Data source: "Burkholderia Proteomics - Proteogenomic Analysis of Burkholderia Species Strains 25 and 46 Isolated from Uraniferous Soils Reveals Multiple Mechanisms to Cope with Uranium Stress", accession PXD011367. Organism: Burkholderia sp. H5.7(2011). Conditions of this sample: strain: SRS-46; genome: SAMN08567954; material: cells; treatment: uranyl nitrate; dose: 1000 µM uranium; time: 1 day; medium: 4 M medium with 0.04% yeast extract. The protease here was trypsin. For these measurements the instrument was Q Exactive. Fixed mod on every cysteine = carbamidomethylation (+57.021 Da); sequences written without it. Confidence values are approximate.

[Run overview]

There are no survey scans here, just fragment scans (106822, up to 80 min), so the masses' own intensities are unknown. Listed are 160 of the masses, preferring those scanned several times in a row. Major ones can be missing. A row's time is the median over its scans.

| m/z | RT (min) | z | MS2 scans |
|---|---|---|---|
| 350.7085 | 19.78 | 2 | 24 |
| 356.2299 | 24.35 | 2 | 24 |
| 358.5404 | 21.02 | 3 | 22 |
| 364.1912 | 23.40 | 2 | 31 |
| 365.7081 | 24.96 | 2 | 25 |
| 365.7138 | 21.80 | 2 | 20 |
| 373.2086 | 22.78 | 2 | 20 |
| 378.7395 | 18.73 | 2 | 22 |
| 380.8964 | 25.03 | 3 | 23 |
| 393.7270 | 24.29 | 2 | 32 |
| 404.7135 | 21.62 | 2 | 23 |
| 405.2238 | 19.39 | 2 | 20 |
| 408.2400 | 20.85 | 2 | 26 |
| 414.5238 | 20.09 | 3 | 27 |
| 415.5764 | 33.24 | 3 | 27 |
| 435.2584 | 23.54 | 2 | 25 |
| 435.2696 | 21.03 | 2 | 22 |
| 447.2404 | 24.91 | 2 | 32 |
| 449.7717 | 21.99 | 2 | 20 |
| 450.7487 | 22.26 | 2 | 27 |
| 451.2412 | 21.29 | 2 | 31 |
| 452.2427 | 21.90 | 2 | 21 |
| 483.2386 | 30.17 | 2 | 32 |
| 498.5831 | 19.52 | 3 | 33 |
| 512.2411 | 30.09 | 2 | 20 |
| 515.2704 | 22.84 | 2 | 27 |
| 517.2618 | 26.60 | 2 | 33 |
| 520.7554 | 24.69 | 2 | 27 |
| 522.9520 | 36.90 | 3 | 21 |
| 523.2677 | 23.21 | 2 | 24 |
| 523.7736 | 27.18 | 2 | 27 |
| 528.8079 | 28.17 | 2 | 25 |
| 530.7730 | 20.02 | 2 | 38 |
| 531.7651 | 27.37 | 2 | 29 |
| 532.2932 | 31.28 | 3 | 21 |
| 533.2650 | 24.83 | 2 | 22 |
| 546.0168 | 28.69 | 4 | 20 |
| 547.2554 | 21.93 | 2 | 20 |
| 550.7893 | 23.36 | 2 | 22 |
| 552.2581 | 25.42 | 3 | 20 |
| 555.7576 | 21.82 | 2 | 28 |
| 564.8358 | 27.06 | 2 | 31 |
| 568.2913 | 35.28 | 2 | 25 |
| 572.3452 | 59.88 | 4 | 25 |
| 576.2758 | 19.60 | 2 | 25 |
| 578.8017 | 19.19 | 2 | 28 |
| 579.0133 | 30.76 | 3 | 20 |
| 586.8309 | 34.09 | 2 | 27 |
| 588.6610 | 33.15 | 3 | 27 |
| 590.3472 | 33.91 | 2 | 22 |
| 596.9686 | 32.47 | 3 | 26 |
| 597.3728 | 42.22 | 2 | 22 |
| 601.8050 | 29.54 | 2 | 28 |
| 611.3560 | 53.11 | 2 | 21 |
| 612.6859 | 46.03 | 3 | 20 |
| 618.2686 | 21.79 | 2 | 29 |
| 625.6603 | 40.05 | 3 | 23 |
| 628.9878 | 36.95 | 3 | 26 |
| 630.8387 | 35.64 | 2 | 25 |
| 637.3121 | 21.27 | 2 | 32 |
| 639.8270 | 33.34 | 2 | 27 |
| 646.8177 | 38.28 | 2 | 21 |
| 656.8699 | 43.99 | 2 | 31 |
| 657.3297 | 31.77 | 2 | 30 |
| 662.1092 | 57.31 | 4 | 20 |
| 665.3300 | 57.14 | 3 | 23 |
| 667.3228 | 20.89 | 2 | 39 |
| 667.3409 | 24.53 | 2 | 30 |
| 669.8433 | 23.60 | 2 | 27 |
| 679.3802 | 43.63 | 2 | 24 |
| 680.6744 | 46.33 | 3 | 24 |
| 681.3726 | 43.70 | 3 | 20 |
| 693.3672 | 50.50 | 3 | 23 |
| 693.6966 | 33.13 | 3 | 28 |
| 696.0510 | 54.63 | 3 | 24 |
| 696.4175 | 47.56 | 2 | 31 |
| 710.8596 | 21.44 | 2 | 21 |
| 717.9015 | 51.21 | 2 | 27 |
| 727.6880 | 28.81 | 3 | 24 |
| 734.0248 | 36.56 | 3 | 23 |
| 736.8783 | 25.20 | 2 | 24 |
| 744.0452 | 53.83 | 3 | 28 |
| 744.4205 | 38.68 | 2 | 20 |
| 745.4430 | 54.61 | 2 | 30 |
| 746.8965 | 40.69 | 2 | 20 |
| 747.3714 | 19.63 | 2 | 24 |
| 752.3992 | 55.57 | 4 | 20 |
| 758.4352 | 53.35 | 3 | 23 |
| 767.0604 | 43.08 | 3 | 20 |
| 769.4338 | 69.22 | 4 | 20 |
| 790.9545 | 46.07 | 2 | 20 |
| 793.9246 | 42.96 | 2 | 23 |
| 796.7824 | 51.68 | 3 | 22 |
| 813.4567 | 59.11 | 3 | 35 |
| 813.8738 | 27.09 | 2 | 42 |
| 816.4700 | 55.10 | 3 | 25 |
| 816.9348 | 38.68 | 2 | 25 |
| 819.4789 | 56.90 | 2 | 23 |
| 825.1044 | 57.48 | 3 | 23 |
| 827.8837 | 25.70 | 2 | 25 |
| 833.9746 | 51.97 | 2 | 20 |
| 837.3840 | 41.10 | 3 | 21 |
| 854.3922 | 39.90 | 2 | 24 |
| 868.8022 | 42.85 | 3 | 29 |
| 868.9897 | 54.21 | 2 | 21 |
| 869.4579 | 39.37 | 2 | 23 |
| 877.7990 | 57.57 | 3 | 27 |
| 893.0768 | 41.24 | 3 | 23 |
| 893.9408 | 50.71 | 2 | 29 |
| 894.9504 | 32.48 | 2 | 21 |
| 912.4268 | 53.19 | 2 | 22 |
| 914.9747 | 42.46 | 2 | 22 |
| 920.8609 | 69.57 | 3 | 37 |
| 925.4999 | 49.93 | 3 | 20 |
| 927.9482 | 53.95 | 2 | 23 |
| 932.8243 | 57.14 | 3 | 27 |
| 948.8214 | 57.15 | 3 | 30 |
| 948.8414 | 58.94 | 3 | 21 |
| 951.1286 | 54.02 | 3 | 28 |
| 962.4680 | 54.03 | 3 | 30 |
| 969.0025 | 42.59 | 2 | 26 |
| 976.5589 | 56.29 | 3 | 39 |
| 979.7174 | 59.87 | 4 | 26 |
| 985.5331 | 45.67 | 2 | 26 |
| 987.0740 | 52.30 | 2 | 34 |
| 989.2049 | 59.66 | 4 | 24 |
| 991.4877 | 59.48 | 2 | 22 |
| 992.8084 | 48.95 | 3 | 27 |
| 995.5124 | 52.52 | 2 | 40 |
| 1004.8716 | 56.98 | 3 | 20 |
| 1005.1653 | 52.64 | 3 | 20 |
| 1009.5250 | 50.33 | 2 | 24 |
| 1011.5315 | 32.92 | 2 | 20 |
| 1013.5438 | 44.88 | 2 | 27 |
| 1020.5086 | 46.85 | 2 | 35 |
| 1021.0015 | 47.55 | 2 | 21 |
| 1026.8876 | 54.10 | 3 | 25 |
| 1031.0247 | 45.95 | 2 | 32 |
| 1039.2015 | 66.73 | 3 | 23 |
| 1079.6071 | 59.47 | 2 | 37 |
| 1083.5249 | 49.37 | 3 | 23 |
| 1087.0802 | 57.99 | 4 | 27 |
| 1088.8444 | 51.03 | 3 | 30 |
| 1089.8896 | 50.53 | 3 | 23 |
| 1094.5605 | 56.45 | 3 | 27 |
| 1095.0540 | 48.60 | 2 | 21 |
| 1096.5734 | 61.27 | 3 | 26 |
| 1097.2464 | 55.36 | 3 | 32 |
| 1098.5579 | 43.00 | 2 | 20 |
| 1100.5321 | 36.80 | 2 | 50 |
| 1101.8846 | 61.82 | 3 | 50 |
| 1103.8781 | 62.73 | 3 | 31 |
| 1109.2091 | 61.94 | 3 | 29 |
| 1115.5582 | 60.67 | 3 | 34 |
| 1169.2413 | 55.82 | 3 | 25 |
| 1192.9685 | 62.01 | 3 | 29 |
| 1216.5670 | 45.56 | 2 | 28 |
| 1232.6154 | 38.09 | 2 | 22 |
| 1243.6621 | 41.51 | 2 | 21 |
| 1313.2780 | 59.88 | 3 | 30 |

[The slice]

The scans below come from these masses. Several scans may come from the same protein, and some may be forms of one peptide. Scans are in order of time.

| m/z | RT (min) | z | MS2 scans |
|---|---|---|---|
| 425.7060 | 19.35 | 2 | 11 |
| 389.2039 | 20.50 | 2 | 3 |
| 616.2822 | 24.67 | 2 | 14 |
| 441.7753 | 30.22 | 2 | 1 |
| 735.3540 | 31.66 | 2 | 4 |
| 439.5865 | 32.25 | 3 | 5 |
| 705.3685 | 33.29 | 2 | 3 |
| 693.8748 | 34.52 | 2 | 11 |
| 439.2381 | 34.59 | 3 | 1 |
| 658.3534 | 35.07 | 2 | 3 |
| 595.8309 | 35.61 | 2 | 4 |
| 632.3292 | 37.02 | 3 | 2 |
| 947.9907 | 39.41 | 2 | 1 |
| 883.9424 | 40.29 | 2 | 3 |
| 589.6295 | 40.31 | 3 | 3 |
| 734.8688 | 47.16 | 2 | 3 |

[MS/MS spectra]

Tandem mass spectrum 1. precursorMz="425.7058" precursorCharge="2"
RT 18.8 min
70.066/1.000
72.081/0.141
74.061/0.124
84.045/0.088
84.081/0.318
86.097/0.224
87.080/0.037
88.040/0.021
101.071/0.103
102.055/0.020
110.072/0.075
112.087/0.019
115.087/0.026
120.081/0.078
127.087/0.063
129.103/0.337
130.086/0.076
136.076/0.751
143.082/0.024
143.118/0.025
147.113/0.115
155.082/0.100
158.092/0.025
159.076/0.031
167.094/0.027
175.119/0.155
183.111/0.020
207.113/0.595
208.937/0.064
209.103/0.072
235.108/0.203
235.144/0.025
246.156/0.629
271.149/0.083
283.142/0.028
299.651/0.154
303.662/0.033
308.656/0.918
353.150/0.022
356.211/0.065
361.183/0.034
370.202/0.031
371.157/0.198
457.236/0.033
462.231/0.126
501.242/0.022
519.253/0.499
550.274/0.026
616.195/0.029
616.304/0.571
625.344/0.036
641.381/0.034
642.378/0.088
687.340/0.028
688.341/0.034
Top hit: YAPGTDAR
Posterior probability: 99%
Runners-up: none
Peaks accounted for:
mz,ion
70.07,P immonium
74.06,T immonium
88.04,D immonium
112.09,R-17 immonium
127.09,int PG-28
136.08,Y immonium
155.08,int PG
158.09,y1-17
159.08,int GT
175.12,y1
207.11,a2
235.11,b2
246.16,y2
299.65,y6-18^2
308.66,y6^2
361.18,y3
371.16,int PGTD
462.23,y4
501.24,y5-18
519.25,y5
616.30,y6
687.34,y7

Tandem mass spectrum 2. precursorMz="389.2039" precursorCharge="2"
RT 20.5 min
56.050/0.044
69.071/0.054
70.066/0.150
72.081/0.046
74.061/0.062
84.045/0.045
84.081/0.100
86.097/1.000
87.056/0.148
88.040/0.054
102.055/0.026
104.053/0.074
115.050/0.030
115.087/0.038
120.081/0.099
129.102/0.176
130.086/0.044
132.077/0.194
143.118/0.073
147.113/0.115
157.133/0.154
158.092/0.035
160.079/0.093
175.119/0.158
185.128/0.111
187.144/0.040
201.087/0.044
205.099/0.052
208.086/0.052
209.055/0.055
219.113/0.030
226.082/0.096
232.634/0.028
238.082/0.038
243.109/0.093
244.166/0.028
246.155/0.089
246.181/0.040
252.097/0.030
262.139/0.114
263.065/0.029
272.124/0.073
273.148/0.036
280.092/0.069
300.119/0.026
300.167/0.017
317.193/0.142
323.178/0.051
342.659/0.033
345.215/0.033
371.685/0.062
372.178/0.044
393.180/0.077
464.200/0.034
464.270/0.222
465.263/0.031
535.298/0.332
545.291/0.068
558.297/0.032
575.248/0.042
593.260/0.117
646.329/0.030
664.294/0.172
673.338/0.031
Top hit: NQAFAAR
Posterior probability: 99%
Runners-up: none
Peaks accounted for:
mz,ion
84.05,Q-17 immonium
87.06,a1
120.08,F immonium
158.09,y1-17
175.12,y1
226.08,b2-17
232.63,y4^2
243.11,b2
246.16,y2
300.17,y3-17
317.19,y3
535.30,y5
646.33,y6-17

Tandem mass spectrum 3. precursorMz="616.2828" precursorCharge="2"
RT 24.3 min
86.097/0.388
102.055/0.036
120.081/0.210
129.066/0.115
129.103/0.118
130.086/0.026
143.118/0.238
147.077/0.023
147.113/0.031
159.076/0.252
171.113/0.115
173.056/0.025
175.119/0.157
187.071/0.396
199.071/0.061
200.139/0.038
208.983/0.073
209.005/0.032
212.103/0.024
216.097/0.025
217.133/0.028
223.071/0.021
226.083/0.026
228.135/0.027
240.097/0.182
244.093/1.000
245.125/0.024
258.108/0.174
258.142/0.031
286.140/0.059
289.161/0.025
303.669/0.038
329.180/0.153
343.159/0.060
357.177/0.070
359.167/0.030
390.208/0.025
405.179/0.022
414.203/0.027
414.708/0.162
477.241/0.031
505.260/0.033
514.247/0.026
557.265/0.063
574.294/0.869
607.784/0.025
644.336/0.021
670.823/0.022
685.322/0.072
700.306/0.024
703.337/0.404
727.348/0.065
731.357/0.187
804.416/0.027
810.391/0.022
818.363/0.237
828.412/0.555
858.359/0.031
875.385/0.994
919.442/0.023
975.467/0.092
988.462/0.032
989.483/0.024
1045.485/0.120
Top hit: DAGLGDEPSTNR
Posterior probability: 99%
Runners-up: none
Peaks accounted for:
mz,ion
86.10,L/I immonium
102.06,E immonium
129.07,int AG
143.12,int GL-28
159.08,a2
171.11,int GL
173.06,int GD
175.12,y1
187.07,b2
216.10,a3
226.08,b3-18
228.14,int GLG
244.09,b3
286.14,int LGD
289.16,y2
329.18,a4
343.16,int GLGD
357.18,b4
390.21,y3
414.20,b5
477.24,y4
514.25,y10-18^2
557.27,y5-17
574.29,y5
685.32,y6-18
703.34,y6
818.36,y7
858.36,y8-17
875.39,y8
988.46,y9
1045.49,y10

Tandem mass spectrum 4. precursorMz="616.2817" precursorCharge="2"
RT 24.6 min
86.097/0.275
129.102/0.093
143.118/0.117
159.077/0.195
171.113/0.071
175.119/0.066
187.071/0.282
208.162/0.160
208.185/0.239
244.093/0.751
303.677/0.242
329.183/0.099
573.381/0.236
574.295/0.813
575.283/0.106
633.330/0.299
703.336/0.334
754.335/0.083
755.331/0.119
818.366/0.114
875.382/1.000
The same precursor as scan 3 and at about the same time. Shared peaks include that scan's b2, b3, y1, y5, y6, y7 and y8.
Top hit: DAGLGDEPSTNR
Posterior probability: 99%
Runners-up: none
Peaks accounted for:
mz,ion
86.10,L/I immonium
143.12,int GL-28
159.08,a2
171.11,int GL
175.12,y1
187.07,b2
244.09,b3
574.30,y5
703.34,y6
818.37,y7
875.38,y8

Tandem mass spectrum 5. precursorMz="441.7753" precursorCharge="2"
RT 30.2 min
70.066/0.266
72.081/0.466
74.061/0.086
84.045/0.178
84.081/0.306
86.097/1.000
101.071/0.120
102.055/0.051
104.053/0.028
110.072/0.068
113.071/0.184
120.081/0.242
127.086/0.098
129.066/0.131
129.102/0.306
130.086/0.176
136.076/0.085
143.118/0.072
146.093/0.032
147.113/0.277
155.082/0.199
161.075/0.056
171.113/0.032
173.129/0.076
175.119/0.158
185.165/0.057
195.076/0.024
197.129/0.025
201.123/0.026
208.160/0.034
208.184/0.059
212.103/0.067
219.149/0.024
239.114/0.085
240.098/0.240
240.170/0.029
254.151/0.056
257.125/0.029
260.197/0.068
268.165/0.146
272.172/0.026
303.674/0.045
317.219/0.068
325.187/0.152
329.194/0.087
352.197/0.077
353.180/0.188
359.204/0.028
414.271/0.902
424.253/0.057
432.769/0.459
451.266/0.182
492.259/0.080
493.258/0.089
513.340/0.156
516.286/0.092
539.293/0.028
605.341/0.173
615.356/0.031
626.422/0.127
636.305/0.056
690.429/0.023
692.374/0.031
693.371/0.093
Top hit: QQIVPGIK
Posterior probability: 99%
Runners-up: none
Peaks accounted for:
mz,ion
70.07,P immonium
72.08,V immonium
84.05,Q-17 immonium
84.08,K-17 immonium
86.10,L/I immonium
101.07,a1
127.09,int PG-28
129.10,y1-18
130.09,y1-17
143.12,int GI-28
147.11,y1
155.08,int PG
171.11,int GI
197.13,int VP
239.11,b2-18
240.10,b2-17
254.15,int VPG
257.13,b2
260.20,y2
268.17,int PGI
317.22,y3
352.20,b3-18
353.18,b3-17
414.27,y4
432.77,prec-18^2
451.27,b4-18
513.34,y5
605.34,b6-18
626.42,y6

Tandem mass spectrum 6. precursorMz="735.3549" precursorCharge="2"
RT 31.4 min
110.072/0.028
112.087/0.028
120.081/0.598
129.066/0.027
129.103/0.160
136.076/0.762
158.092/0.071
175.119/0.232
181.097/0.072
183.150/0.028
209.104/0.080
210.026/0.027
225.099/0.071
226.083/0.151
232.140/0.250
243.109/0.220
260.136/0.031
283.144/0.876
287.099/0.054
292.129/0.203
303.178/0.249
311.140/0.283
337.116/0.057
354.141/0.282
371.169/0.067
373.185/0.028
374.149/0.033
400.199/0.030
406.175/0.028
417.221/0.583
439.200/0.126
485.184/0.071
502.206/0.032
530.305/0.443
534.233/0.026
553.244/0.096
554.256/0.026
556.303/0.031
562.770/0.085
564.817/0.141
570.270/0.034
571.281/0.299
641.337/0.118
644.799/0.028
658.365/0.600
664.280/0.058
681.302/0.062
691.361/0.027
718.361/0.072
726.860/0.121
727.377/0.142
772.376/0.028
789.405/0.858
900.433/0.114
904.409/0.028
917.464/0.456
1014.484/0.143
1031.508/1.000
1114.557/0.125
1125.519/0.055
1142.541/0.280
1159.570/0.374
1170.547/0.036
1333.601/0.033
Top hit: FYQNQMQINAGR
Posterior probability: 99%
Runners-up: none
Peaks accounted for:
mz,ion
112.09,R-17 immonium
120.08,F immonium
129.07,int AG
136.08,Y immonium
158.09,y1-17
175.12,y1
232.14,y2
243.11,int QN
283.14,a2
292.13,int YQ
303.18,y3
311.14,b2
371.17,int QNQ
374.15,int NQM
400.20,y4-17
406.18,int YQN
417.22,y4
439.20,b3
502.21,int QNQM
530.31,y5
534.23,int YQNQ
553.24,b4
641.34,y6-17
658.37,y6
664.28,b5-17
681.30,b5
772.38,y7-17
789.41,y7
900.43,y8-17
917.46,y8
1014.48,y9-17
1031.51,y9
1142.54,y10-17
1159.57,y10

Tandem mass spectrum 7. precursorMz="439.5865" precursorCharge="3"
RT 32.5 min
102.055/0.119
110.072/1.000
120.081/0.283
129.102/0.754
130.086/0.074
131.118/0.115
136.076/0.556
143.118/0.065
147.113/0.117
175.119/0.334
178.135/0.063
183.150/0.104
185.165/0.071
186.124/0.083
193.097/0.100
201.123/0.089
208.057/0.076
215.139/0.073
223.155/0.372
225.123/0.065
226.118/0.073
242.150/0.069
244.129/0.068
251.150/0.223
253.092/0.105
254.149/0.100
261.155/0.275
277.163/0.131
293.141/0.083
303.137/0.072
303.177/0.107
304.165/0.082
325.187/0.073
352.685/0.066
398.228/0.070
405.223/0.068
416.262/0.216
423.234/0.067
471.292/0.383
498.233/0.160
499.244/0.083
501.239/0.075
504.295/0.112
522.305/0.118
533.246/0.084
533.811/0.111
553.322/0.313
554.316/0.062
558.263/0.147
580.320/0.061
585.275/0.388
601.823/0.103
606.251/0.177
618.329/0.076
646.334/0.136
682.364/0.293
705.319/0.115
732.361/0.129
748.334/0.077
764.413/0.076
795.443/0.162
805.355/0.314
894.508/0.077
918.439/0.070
Top hit: HIATVIEHIQR
Posterior probability: 99%
Runners-up: none
Peaks accounted for:
mz,ion
102.06,E immonium
110.07,H immonium
175.12,y1
223.16,a2
251.15,b2
277.16,y4^2
303.18,y2
398.23,y6^2
405.22,b4-18
416.26,y3
423.23,b4
504.30,b5-18
522.31,b5
533.81,y9^2
553.32,y4
682.36,y5
795.44,y6
894.51,y7

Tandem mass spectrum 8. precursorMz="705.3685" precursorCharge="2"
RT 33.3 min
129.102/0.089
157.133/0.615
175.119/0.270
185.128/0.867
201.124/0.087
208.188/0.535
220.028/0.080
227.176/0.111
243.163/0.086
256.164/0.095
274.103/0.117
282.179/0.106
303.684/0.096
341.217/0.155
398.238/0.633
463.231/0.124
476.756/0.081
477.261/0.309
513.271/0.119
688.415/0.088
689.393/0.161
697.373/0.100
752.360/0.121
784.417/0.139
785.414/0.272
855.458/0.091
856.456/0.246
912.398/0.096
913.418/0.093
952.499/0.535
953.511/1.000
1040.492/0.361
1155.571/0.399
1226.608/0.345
Top hit: LAADSPASALDGPPK
Posterior probability: 99%
Runners-up: none
Peaks accounted for:
mz,ion
129.10,y1-18
157.13,a2
185.13,b2
256.16,b3
274.10,int ADS
341.22,y3
398.24,y4
476.76,y10^2
784.42,y8
855.46,y9
952.50,y10

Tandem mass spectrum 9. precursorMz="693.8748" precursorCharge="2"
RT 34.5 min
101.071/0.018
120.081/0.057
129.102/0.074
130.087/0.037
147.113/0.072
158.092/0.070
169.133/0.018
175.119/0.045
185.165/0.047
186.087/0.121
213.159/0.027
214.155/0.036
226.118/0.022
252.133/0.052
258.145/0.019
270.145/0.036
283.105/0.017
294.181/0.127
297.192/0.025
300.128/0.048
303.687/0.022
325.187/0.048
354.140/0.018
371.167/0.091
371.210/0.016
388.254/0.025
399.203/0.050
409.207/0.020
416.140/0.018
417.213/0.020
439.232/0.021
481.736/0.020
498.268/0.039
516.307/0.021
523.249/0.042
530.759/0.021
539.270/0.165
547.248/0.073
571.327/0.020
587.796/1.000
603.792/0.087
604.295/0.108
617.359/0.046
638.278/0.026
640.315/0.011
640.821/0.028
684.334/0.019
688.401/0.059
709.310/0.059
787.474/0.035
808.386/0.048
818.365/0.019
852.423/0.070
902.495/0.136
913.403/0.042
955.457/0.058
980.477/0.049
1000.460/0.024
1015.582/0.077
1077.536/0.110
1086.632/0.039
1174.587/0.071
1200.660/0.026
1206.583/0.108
Top hit: VLPPQGYATIGDR
Posterior probability: 90%
Runners-up: none
Peaks accounted for:
mz,ion
101.07,Q immonium
158.09,y1-17
175.12,y1
185.17,a2
186.09,int QG
213.16,b2
226.12,int PQ
481.74,y9-18^2
530.76,y10-17^2
539.27,y10^2
587.80,y11^2
852.42,y8
980.48,y9
1077.54,y10
1174.59,y11

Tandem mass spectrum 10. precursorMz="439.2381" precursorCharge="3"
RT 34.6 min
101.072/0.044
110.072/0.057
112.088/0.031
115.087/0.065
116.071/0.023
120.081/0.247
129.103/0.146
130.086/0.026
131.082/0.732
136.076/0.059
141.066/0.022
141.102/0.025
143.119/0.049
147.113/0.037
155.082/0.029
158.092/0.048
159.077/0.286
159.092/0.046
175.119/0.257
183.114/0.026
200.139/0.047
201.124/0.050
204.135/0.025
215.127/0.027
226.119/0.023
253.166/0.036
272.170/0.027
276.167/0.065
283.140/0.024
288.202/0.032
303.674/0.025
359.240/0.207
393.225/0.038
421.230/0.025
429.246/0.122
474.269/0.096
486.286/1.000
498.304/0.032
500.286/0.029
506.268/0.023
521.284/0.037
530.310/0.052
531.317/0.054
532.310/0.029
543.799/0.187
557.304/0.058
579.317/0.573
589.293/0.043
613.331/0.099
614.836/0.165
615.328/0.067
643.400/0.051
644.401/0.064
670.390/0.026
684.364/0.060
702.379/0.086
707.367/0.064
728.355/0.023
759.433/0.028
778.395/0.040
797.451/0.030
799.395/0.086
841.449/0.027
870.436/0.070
Top hit: SAADLRLDDALR
Posterior probability: 99%
Runners-up: none
Peaks accounted for:
mz,ion
112.09,R-17 immonium
131.08,a2
141.07,b2-18
158.09,y1-17
159.08,b2
175.12,y1
288.20,y2
359.24,y3
421.23,y7-17^2
474.27,y4
486.29,y8^2
498.30,int DLRL
543.80,y9^2
579.32,y10^2
589.29,y5
614.84,y11^2
684.36,y6-18
702.38,y6
841.45,y7-17

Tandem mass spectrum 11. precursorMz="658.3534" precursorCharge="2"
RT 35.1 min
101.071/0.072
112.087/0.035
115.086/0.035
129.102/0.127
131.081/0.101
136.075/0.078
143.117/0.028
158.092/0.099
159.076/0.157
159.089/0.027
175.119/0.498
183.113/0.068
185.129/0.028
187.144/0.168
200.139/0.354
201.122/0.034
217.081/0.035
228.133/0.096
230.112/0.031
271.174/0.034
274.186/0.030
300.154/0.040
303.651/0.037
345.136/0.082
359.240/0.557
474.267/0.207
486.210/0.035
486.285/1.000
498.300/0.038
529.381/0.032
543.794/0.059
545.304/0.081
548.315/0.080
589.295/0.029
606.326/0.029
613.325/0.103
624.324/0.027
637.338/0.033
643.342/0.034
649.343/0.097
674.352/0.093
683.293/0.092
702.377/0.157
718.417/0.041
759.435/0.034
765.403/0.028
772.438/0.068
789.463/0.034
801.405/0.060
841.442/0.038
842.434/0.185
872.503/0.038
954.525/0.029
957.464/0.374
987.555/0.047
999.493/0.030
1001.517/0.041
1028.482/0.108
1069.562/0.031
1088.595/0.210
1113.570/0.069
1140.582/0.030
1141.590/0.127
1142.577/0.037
Same neutral mass as scan 10, at another charge. Recurring here: scan 10's b2, y1, y3, y4, y5, y6, y8^2 and y9^2.
Top hit: SAADLRLDDALR
Posterior probability: 99%
Runners-up: none
Peaks accounted for:
mz,ion
112.09,R-17 immonium
131.08,a2
158.09,y1-17
159.08,b2
175.12,y1
185.13,int AL
230.11,b3
271.17,y2-17
300.15,int ADL
345.14,b4
359.24,y3
474.27,y4
486.29,y8^2
498.30,int DLRL
543.79,y9^2
589.30,y5
606.33,y11-17^2
649.34,prec-18^2
702.38,y6
842.43,b8
957.46,b9
1069.56,y9-17
1141.59,b11

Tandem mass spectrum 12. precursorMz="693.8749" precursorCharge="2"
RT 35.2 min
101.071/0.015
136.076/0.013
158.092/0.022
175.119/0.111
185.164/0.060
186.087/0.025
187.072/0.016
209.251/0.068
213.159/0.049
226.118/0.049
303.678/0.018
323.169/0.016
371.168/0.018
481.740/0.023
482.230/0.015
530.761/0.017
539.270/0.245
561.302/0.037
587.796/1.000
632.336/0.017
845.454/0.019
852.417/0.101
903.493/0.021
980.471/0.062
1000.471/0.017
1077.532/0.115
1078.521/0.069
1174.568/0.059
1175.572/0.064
Same precursor as scan 9. The peaks in common include scan 9's b2, y1, y8, y9, y10, y10^2, y11 and y11^2.
Top hit: VLPPQGYATIGDR
Posterior probability: 99%
Runners-up: none
Peaks accounted for:
mz,ion
101.07,Q immonium
136.08,Y immonium
158.09,y1-17
175.12,y1
185.16,a2
186.09,int QG
213.16,b2
226.12,int PQ
323.17,int PPQ
481.74,y9-18^2
482.23,y9-17^2
530.76,y10-17^2
539.27,y10^2
561.30,y5
587.80,y11^2
632.34,y6
852.42,y8
980.47,y9
1077.53,y10
1174.57,y11
1175.57,y11 iso1

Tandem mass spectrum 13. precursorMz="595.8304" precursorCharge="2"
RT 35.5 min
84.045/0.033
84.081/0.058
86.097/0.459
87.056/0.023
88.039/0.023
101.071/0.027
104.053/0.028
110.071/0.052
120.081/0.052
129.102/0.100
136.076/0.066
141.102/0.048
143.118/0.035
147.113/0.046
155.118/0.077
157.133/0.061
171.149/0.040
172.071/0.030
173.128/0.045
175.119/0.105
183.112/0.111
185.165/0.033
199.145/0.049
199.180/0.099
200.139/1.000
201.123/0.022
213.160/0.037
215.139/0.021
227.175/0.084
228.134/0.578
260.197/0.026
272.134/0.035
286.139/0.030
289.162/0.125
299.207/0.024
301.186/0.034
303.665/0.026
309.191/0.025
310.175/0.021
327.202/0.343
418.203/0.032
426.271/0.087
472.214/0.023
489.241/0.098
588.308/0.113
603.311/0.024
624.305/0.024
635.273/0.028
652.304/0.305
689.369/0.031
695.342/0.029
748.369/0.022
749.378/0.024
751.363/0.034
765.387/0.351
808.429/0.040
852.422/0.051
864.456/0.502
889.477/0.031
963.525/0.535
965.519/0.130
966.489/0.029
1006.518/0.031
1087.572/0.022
Top hit: NIVVIYAENR
Posterior probability: 99%
Runners-up: none
Peaks accounted for:
mz,ion
84.05,E-18 immonium
86.10,L/I immonium
87.06,a1
136.08,Y immonium
171.15,int VV-28
175.12,y1
185.17,int IV-28
199.15,int VV
200.14,a2
213.16,int IV
228.13,b2
272.13,y2-17
289.16,y2
299.21,a3
309.19,b3-18
310.18,b3-17
327.20,b3
418.20,y3
426.27,b4
472.21,y4-17
489.24,y4
635.27,y5-17
652.30,y5
748.37,y6-17
765.39,y6
864.46,y7
963.53,y8
Probably co-isolated: GDIVLAGTAYGR, charge 2, m/z 596.82; its peaks: b3 286.14, y6 624.31, y7 695.34, y8 808.43

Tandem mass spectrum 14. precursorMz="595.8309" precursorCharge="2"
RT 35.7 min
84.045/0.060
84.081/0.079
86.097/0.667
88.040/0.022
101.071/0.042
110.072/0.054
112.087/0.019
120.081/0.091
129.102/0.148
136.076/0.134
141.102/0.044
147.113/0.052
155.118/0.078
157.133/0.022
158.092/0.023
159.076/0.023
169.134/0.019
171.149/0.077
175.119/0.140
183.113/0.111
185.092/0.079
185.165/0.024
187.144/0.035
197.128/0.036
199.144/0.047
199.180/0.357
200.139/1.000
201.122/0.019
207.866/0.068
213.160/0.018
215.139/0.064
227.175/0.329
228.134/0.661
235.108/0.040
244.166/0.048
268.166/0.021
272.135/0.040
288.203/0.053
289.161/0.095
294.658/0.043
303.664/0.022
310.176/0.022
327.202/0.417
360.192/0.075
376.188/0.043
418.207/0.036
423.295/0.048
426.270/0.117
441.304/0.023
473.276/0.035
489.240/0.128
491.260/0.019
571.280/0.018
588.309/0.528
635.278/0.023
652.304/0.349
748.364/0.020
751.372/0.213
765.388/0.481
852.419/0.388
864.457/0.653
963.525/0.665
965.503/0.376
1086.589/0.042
The same precursor as scan 13 and at about the same time. Recurring here: that scan's y1, y2, y3, y4, y5, y6, y7 and y8.
Top hit: NIVVIYAENR
Posterior probability: 99%
Runners-up: none
Peaks accounted for:
mz,ion
84.05,E-18 immonium
86.10,L/I immonium
112.09,R-17 immonium
136.08,Y immonium
158.09,y1-17
171.15,int VV-28
175.12,y1
185.17,int IV-28
199.14,int VV
200.14,a2
213.16,int IV
228.13,b2
235.11,int YA
272.14,y2-17
289.16,y2
310.18,b3-17
327.20,b3
418.21,y3
426.27,b4
489.24,y4
635.28,y5-17
652.30,y5
748.36,y6-17
765.39,y6
864.46,y7
963.53,y8

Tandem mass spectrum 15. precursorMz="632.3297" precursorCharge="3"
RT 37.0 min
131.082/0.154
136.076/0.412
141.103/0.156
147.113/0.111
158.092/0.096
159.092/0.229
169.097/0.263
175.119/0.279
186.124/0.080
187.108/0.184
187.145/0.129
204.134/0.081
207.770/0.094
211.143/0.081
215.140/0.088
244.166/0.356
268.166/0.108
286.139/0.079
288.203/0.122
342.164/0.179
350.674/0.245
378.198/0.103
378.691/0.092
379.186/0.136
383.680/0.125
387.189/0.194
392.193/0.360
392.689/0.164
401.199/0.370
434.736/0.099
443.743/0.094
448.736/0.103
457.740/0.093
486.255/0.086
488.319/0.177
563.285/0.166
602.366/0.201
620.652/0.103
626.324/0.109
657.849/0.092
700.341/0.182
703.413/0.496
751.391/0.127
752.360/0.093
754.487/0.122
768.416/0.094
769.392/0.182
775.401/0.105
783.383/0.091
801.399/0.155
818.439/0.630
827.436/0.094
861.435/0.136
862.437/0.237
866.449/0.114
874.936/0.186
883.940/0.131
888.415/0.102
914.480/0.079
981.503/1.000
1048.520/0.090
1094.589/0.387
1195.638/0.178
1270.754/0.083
Top hit: KGYVDHTLYDTNSILR
Posterior probability: 99%
Runners-up: none
Peaks accounted for:
mz,ion
136.08,Y immonium
158.09,y1-17
169.10,b2-17
175.12,y1
186.12,b2
187.15,int TL-28
215.14,int TL
288.20,y2
342.16,b6-17^2
350.67,b6^2
392.19,b7-18^2
392.69,b7-17^2
401.20,b7^2
448.74,b8-18^2
457.74,b8^2
488.32,y4
563.29,b5
602.37,y5
626.32,prec-18^3
657.85,y11-18^2
700.34,b6
703.41,y6
783.38,b7-18
801.40,b7
818.44,y7
874.94,y15-18^2
883.94,y15^2
914.48,b8
981.50,y8
1094.59,y9
1195.64,y10

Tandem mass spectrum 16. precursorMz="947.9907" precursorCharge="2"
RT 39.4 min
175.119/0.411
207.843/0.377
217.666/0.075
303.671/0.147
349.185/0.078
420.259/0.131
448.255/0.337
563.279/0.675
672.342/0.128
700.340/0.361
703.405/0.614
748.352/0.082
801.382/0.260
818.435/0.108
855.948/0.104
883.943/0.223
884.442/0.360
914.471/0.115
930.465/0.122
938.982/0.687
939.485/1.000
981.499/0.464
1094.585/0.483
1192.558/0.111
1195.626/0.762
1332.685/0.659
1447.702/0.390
Same neutral mass as scan 15, at another charge, but 2 min later. The peaks in common include scan 15's b8, y1, y6, y7, y8, y9, y10 and y15^2.
Top hit: KGYVDHTLYDTNSILR
Posterior probability: 99%
Runners-up: none
Peaks accounted for:
mz,ion
175.12,y1
349.19,b3
420.26,a4
448.26,b4
563.28,b5
672.34,a6
700.34,b6
703.41,y6
801.38,b7
818.44,y7
883.94,y15^2
884.44,y15^2 iso1
914.47,b8
938.98,prec-18^2
939.49,prec-18^2 iso1
981.50,y8
1094.59,y9
1192.56,b10
1195.63,y10
1332.69,y11
1447.70,y12

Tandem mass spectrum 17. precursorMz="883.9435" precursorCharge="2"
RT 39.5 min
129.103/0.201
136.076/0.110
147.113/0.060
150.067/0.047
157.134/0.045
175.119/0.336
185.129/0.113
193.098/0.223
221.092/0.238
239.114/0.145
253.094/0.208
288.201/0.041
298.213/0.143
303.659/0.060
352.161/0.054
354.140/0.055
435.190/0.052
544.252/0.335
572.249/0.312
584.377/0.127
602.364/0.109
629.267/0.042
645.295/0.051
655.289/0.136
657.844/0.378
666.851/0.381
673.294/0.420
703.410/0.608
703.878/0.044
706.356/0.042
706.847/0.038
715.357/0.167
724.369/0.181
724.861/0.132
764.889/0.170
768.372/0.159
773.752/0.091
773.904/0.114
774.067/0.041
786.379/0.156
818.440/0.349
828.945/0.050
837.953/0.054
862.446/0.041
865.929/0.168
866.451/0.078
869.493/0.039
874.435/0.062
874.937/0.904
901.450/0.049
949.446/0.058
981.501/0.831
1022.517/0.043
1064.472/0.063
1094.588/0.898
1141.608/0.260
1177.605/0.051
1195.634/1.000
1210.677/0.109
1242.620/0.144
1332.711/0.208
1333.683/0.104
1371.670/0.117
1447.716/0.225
Compared with scan 16, the neutral mass is about 128.09 Da lighter. Recurring here: scan 16's y1, y6, y7, y8, y9, y10 and y12. Shifted by that mass: scan 16's b3 to 221.09 (b2 here), b5 to 435.19 (b4 here), b6 to 572.25 (b5 here), b7 to 673.29 (b6 here), b8 to 786.38 (b7 here).
Top hit: GYVDHTLYDTNSILR
Posterior probability: 99%
Runners-up: none
Peaks accounted for:
mz,ion
136.08,Y immonium
175.12,y1
193.10,a2
221.09,b2
239.11,int HT
253.09,int DH
288.20,y2
352.16,int VDH
354.14,int DHT
435.19,b4
544.25,a5
572.25,b5
602.36,y5
655.29,b6-18
657.84,y11-18^2
666.85,y11^2
673.29,b6
703.41,y6
715.36,y12-18^2
724.37,y12^2
764.89,y13-18^2
768.37,b7-18
773.90,y13^2
786.38,b7
818.44,y7
874.94,prec-18^2
949.45,b8
981.50,y8
1064.47,b9
1094.59,y9
1195.63,y10
1447.72,y12

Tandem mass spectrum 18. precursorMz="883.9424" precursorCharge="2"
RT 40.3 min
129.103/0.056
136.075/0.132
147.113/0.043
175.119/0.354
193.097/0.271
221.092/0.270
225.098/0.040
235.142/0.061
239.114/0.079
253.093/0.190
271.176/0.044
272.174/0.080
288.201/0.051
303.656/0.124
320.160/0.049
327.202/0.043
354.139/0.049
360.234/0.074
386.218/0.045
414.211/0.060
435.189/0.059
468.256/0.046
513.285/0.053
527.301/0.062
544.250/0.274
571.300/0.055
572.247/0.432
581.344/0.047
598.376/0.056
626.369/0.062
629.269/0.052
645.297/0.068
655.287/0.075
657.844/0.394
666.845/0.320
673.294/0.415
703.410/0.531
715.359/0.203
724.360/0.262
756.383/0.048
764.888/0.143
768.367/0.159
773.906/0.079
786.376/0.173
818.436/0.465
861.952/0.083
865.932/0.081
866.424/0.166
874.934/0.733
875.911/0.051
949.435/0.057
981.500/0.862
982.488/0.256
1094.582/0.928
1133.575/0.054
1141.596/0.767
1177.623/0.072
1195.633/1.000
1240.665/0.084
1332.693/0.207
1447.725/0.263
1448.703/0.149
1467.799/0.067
The same precursor as scan 17. The peaks in common include that scan's y6, y7, y8, y9, y10, y11^2, y12 and y12^2.
Top hit: GYVDHTLYDTNSILR
Posterior probability: 99%
Runners-up: none
Peaks accounted for:
mz,ion
136.08,Y immonium
175.12,y1
193.10,a2
221.09,b2
225.10,int DH-28
239.11,int HT
253.09,int DH
271.18,y2-17
288.20,y2
320.16,b3
354.14,int DHT
435.19,b4
544.25,a5
572.25,b5
645.30,a6
655.29,b6-18
657.84,y11-18^2
666.85,y11^2
673.29,b6
703.41,y6
715.36,y12-18^2
724.36,y12^2
764.89,y13-18^2
768.37,b7-18
786.38,b7
818.44,y7
874.93,prec-18^2
949.44,b8
981.50,y8
1094.58,y9
1177.62,y10-18
1195.63,y10
1332.69,y11
1447.73,y12

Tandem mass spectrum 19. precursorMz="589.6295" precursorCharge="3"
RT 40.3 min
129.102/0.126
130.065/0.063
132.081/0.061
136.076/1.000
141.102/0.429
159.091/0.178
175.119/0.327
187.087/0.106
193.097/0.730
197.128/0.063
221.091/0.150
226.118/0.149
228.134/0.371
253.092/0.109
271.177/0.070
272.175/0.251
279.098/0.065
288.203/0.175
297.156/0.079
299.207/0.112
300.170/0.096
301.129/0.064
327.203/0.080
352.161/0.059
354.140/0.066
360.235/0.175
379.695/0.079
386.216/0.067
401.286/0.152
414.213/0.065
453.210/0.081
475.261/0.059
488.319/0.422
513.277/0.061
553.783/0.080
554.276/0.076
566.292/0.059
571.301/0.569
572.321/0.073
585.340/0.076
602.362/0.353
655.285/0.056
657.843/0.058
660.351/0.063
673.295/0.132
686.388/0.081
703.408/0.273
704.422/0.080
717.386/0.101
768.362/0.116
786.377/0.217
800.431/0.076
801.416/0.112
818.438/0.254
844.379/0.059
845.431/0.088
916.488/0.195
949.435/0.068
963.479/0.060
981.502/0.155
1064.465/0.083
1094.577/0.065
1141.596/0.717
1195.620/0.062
The same neutral mass as scan 18, at another charge and at about the same time. Shared peaks include scan 18's b8, y1, y2, y6, y7, y8, y9 and y10.
Top hit: GYVDHTLYDTNSILR
Posterior probability: 99%
Runners-up: none
Peaks accounted for:
mz,ion
136.08,Y immonium
175.12,y1
193.10,a2
221.09,b2
253.09,int DH
271.18,y2-17
279.10,int YD
288.20,y2
352.16,int VDH
354.14,int DHT
401.29,y3
453.21,int VDHT
488.32,y4
585.34,y5-17
602.36,y5
655.29,b6-18
657.84,y11-18^2
673.30,b6
686.39,y6-17
703.41,y6
768.36,b7-18
786.38,b7
800.43,y7-18
801.42,y7-17
818.44,y7
949.44,b8
963.48,y8-18
981.50,y8
1064.47,b9
1094.58,y9
1195.62,y10

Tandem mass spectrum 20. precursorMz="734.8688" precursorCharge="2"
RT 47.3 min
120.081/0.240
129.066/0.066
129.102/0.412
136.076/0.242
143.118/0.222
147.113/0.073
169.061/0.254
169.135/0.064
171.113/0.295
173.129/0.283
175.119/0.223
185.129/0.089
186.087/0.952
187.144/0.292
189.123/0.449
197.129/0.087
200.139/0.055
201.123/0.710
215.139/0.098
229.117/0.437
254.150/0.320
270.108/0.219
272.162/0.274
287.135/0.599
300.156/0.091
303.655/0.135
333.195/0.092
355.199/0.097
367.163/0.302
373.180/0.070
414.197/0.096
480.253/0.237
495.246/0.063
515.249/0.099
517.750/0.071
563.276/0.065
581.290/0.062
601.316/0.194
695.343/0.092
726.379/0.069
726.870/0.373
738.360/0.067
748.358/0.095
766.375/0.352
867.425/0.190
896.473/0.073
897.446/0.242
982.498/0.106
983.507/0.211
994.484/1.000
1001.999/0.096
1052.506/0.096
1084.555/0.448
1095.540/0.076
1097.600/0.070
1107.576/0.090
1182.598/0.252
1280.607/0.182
Top hit: GQTPPGDLTNALDLG
Posterior probability: 90%
Runners-up: none
Peaks accounted for:
mz,ion
169.06,b2-17
171.11,y2-18
186.09,b2
189.12,y2
270.11,b3-17
287.14,b3
300.16,int ALD
367.16,b4-17
414.20,int NALD
581.29,int PPGDLT
748.36,b8-18
766.38,b8
867.43,b9
1052.51,b11
1182.60,y12
1280.61,b13

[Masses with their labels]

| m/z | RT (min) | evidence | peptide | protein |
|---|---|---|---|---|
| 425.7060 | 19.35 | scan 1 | YAPGTDAR | phospholipase C (A0A102JVJ1) |
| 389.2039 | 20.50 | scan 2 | NQAFAAR | phospholipase C (A0A102JVJ1) |
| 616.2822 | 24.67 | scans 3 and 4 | DAGLGDEPSTNR | phospholipase C (A0A102JVJ1) |
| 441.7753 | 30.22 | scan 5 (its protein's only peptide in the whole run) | QQIVPGIK | Probable fructose-bisphosphate aldolase class 1 (A0A1B4Q2J7) (rests on one peptide) |
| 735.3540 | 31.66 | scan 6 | FYQNQMQINAGR | phospholipase C (A0A102JVJ1) |
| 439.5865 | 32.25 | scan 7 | HIATVIEHIQR | a variant or close relative of phospholipase C (A0A102JVJ1) |
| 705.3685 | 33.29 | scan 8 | LAADSPASALDGPPK | phospholipase C (A0A102JVJ1) |
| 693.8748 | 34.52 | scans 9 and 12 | VLPPQGYATIGDR | a variant or close relative of phospholipase C (A0A102JVJ1) |
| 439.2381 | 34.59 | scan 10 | SAADLRLDDALR | phospholipase C (A0A102JVJ1) |
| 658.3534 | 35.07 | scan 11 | SAADLRLDDALR | phospholipase C (A0A102JVJ1) |
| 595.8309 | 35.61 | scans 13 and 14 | NIVVIYAENR | phospholipase C (A0A102JVJ1) |
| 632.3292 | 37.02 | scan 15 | KGYVDHTLYDTNSILR | phospholipase C (A0A102JVJ1) |
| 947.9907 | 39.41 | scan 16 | KGYVDHTLYDTNSILR | phospholipase C (A0A102JVJ1) |
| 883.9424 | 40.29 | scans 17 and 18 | GYVDHTLYDTNSILR | phospholipase C (A0A102JVJ1) |
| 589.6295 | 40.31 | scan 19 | GYVDHTLYDTNSILR | phospholipase C (A0A102JVJ1) |
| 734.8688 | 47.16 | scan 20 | GQTPPGDLTNALDLG | phospholipase C (A0A102JVJ1) |

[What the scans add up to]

- Scans 1, 2, 3, 4, 6, 7, 8, 9, 10, 11, 12, 13, 14, 15, 16, 17, 18, 19 and 20: 12 peptides of phospholipase C (WI38_32215, A0A102JVJ1, Burkholderia ubonensis) or of its close relatives.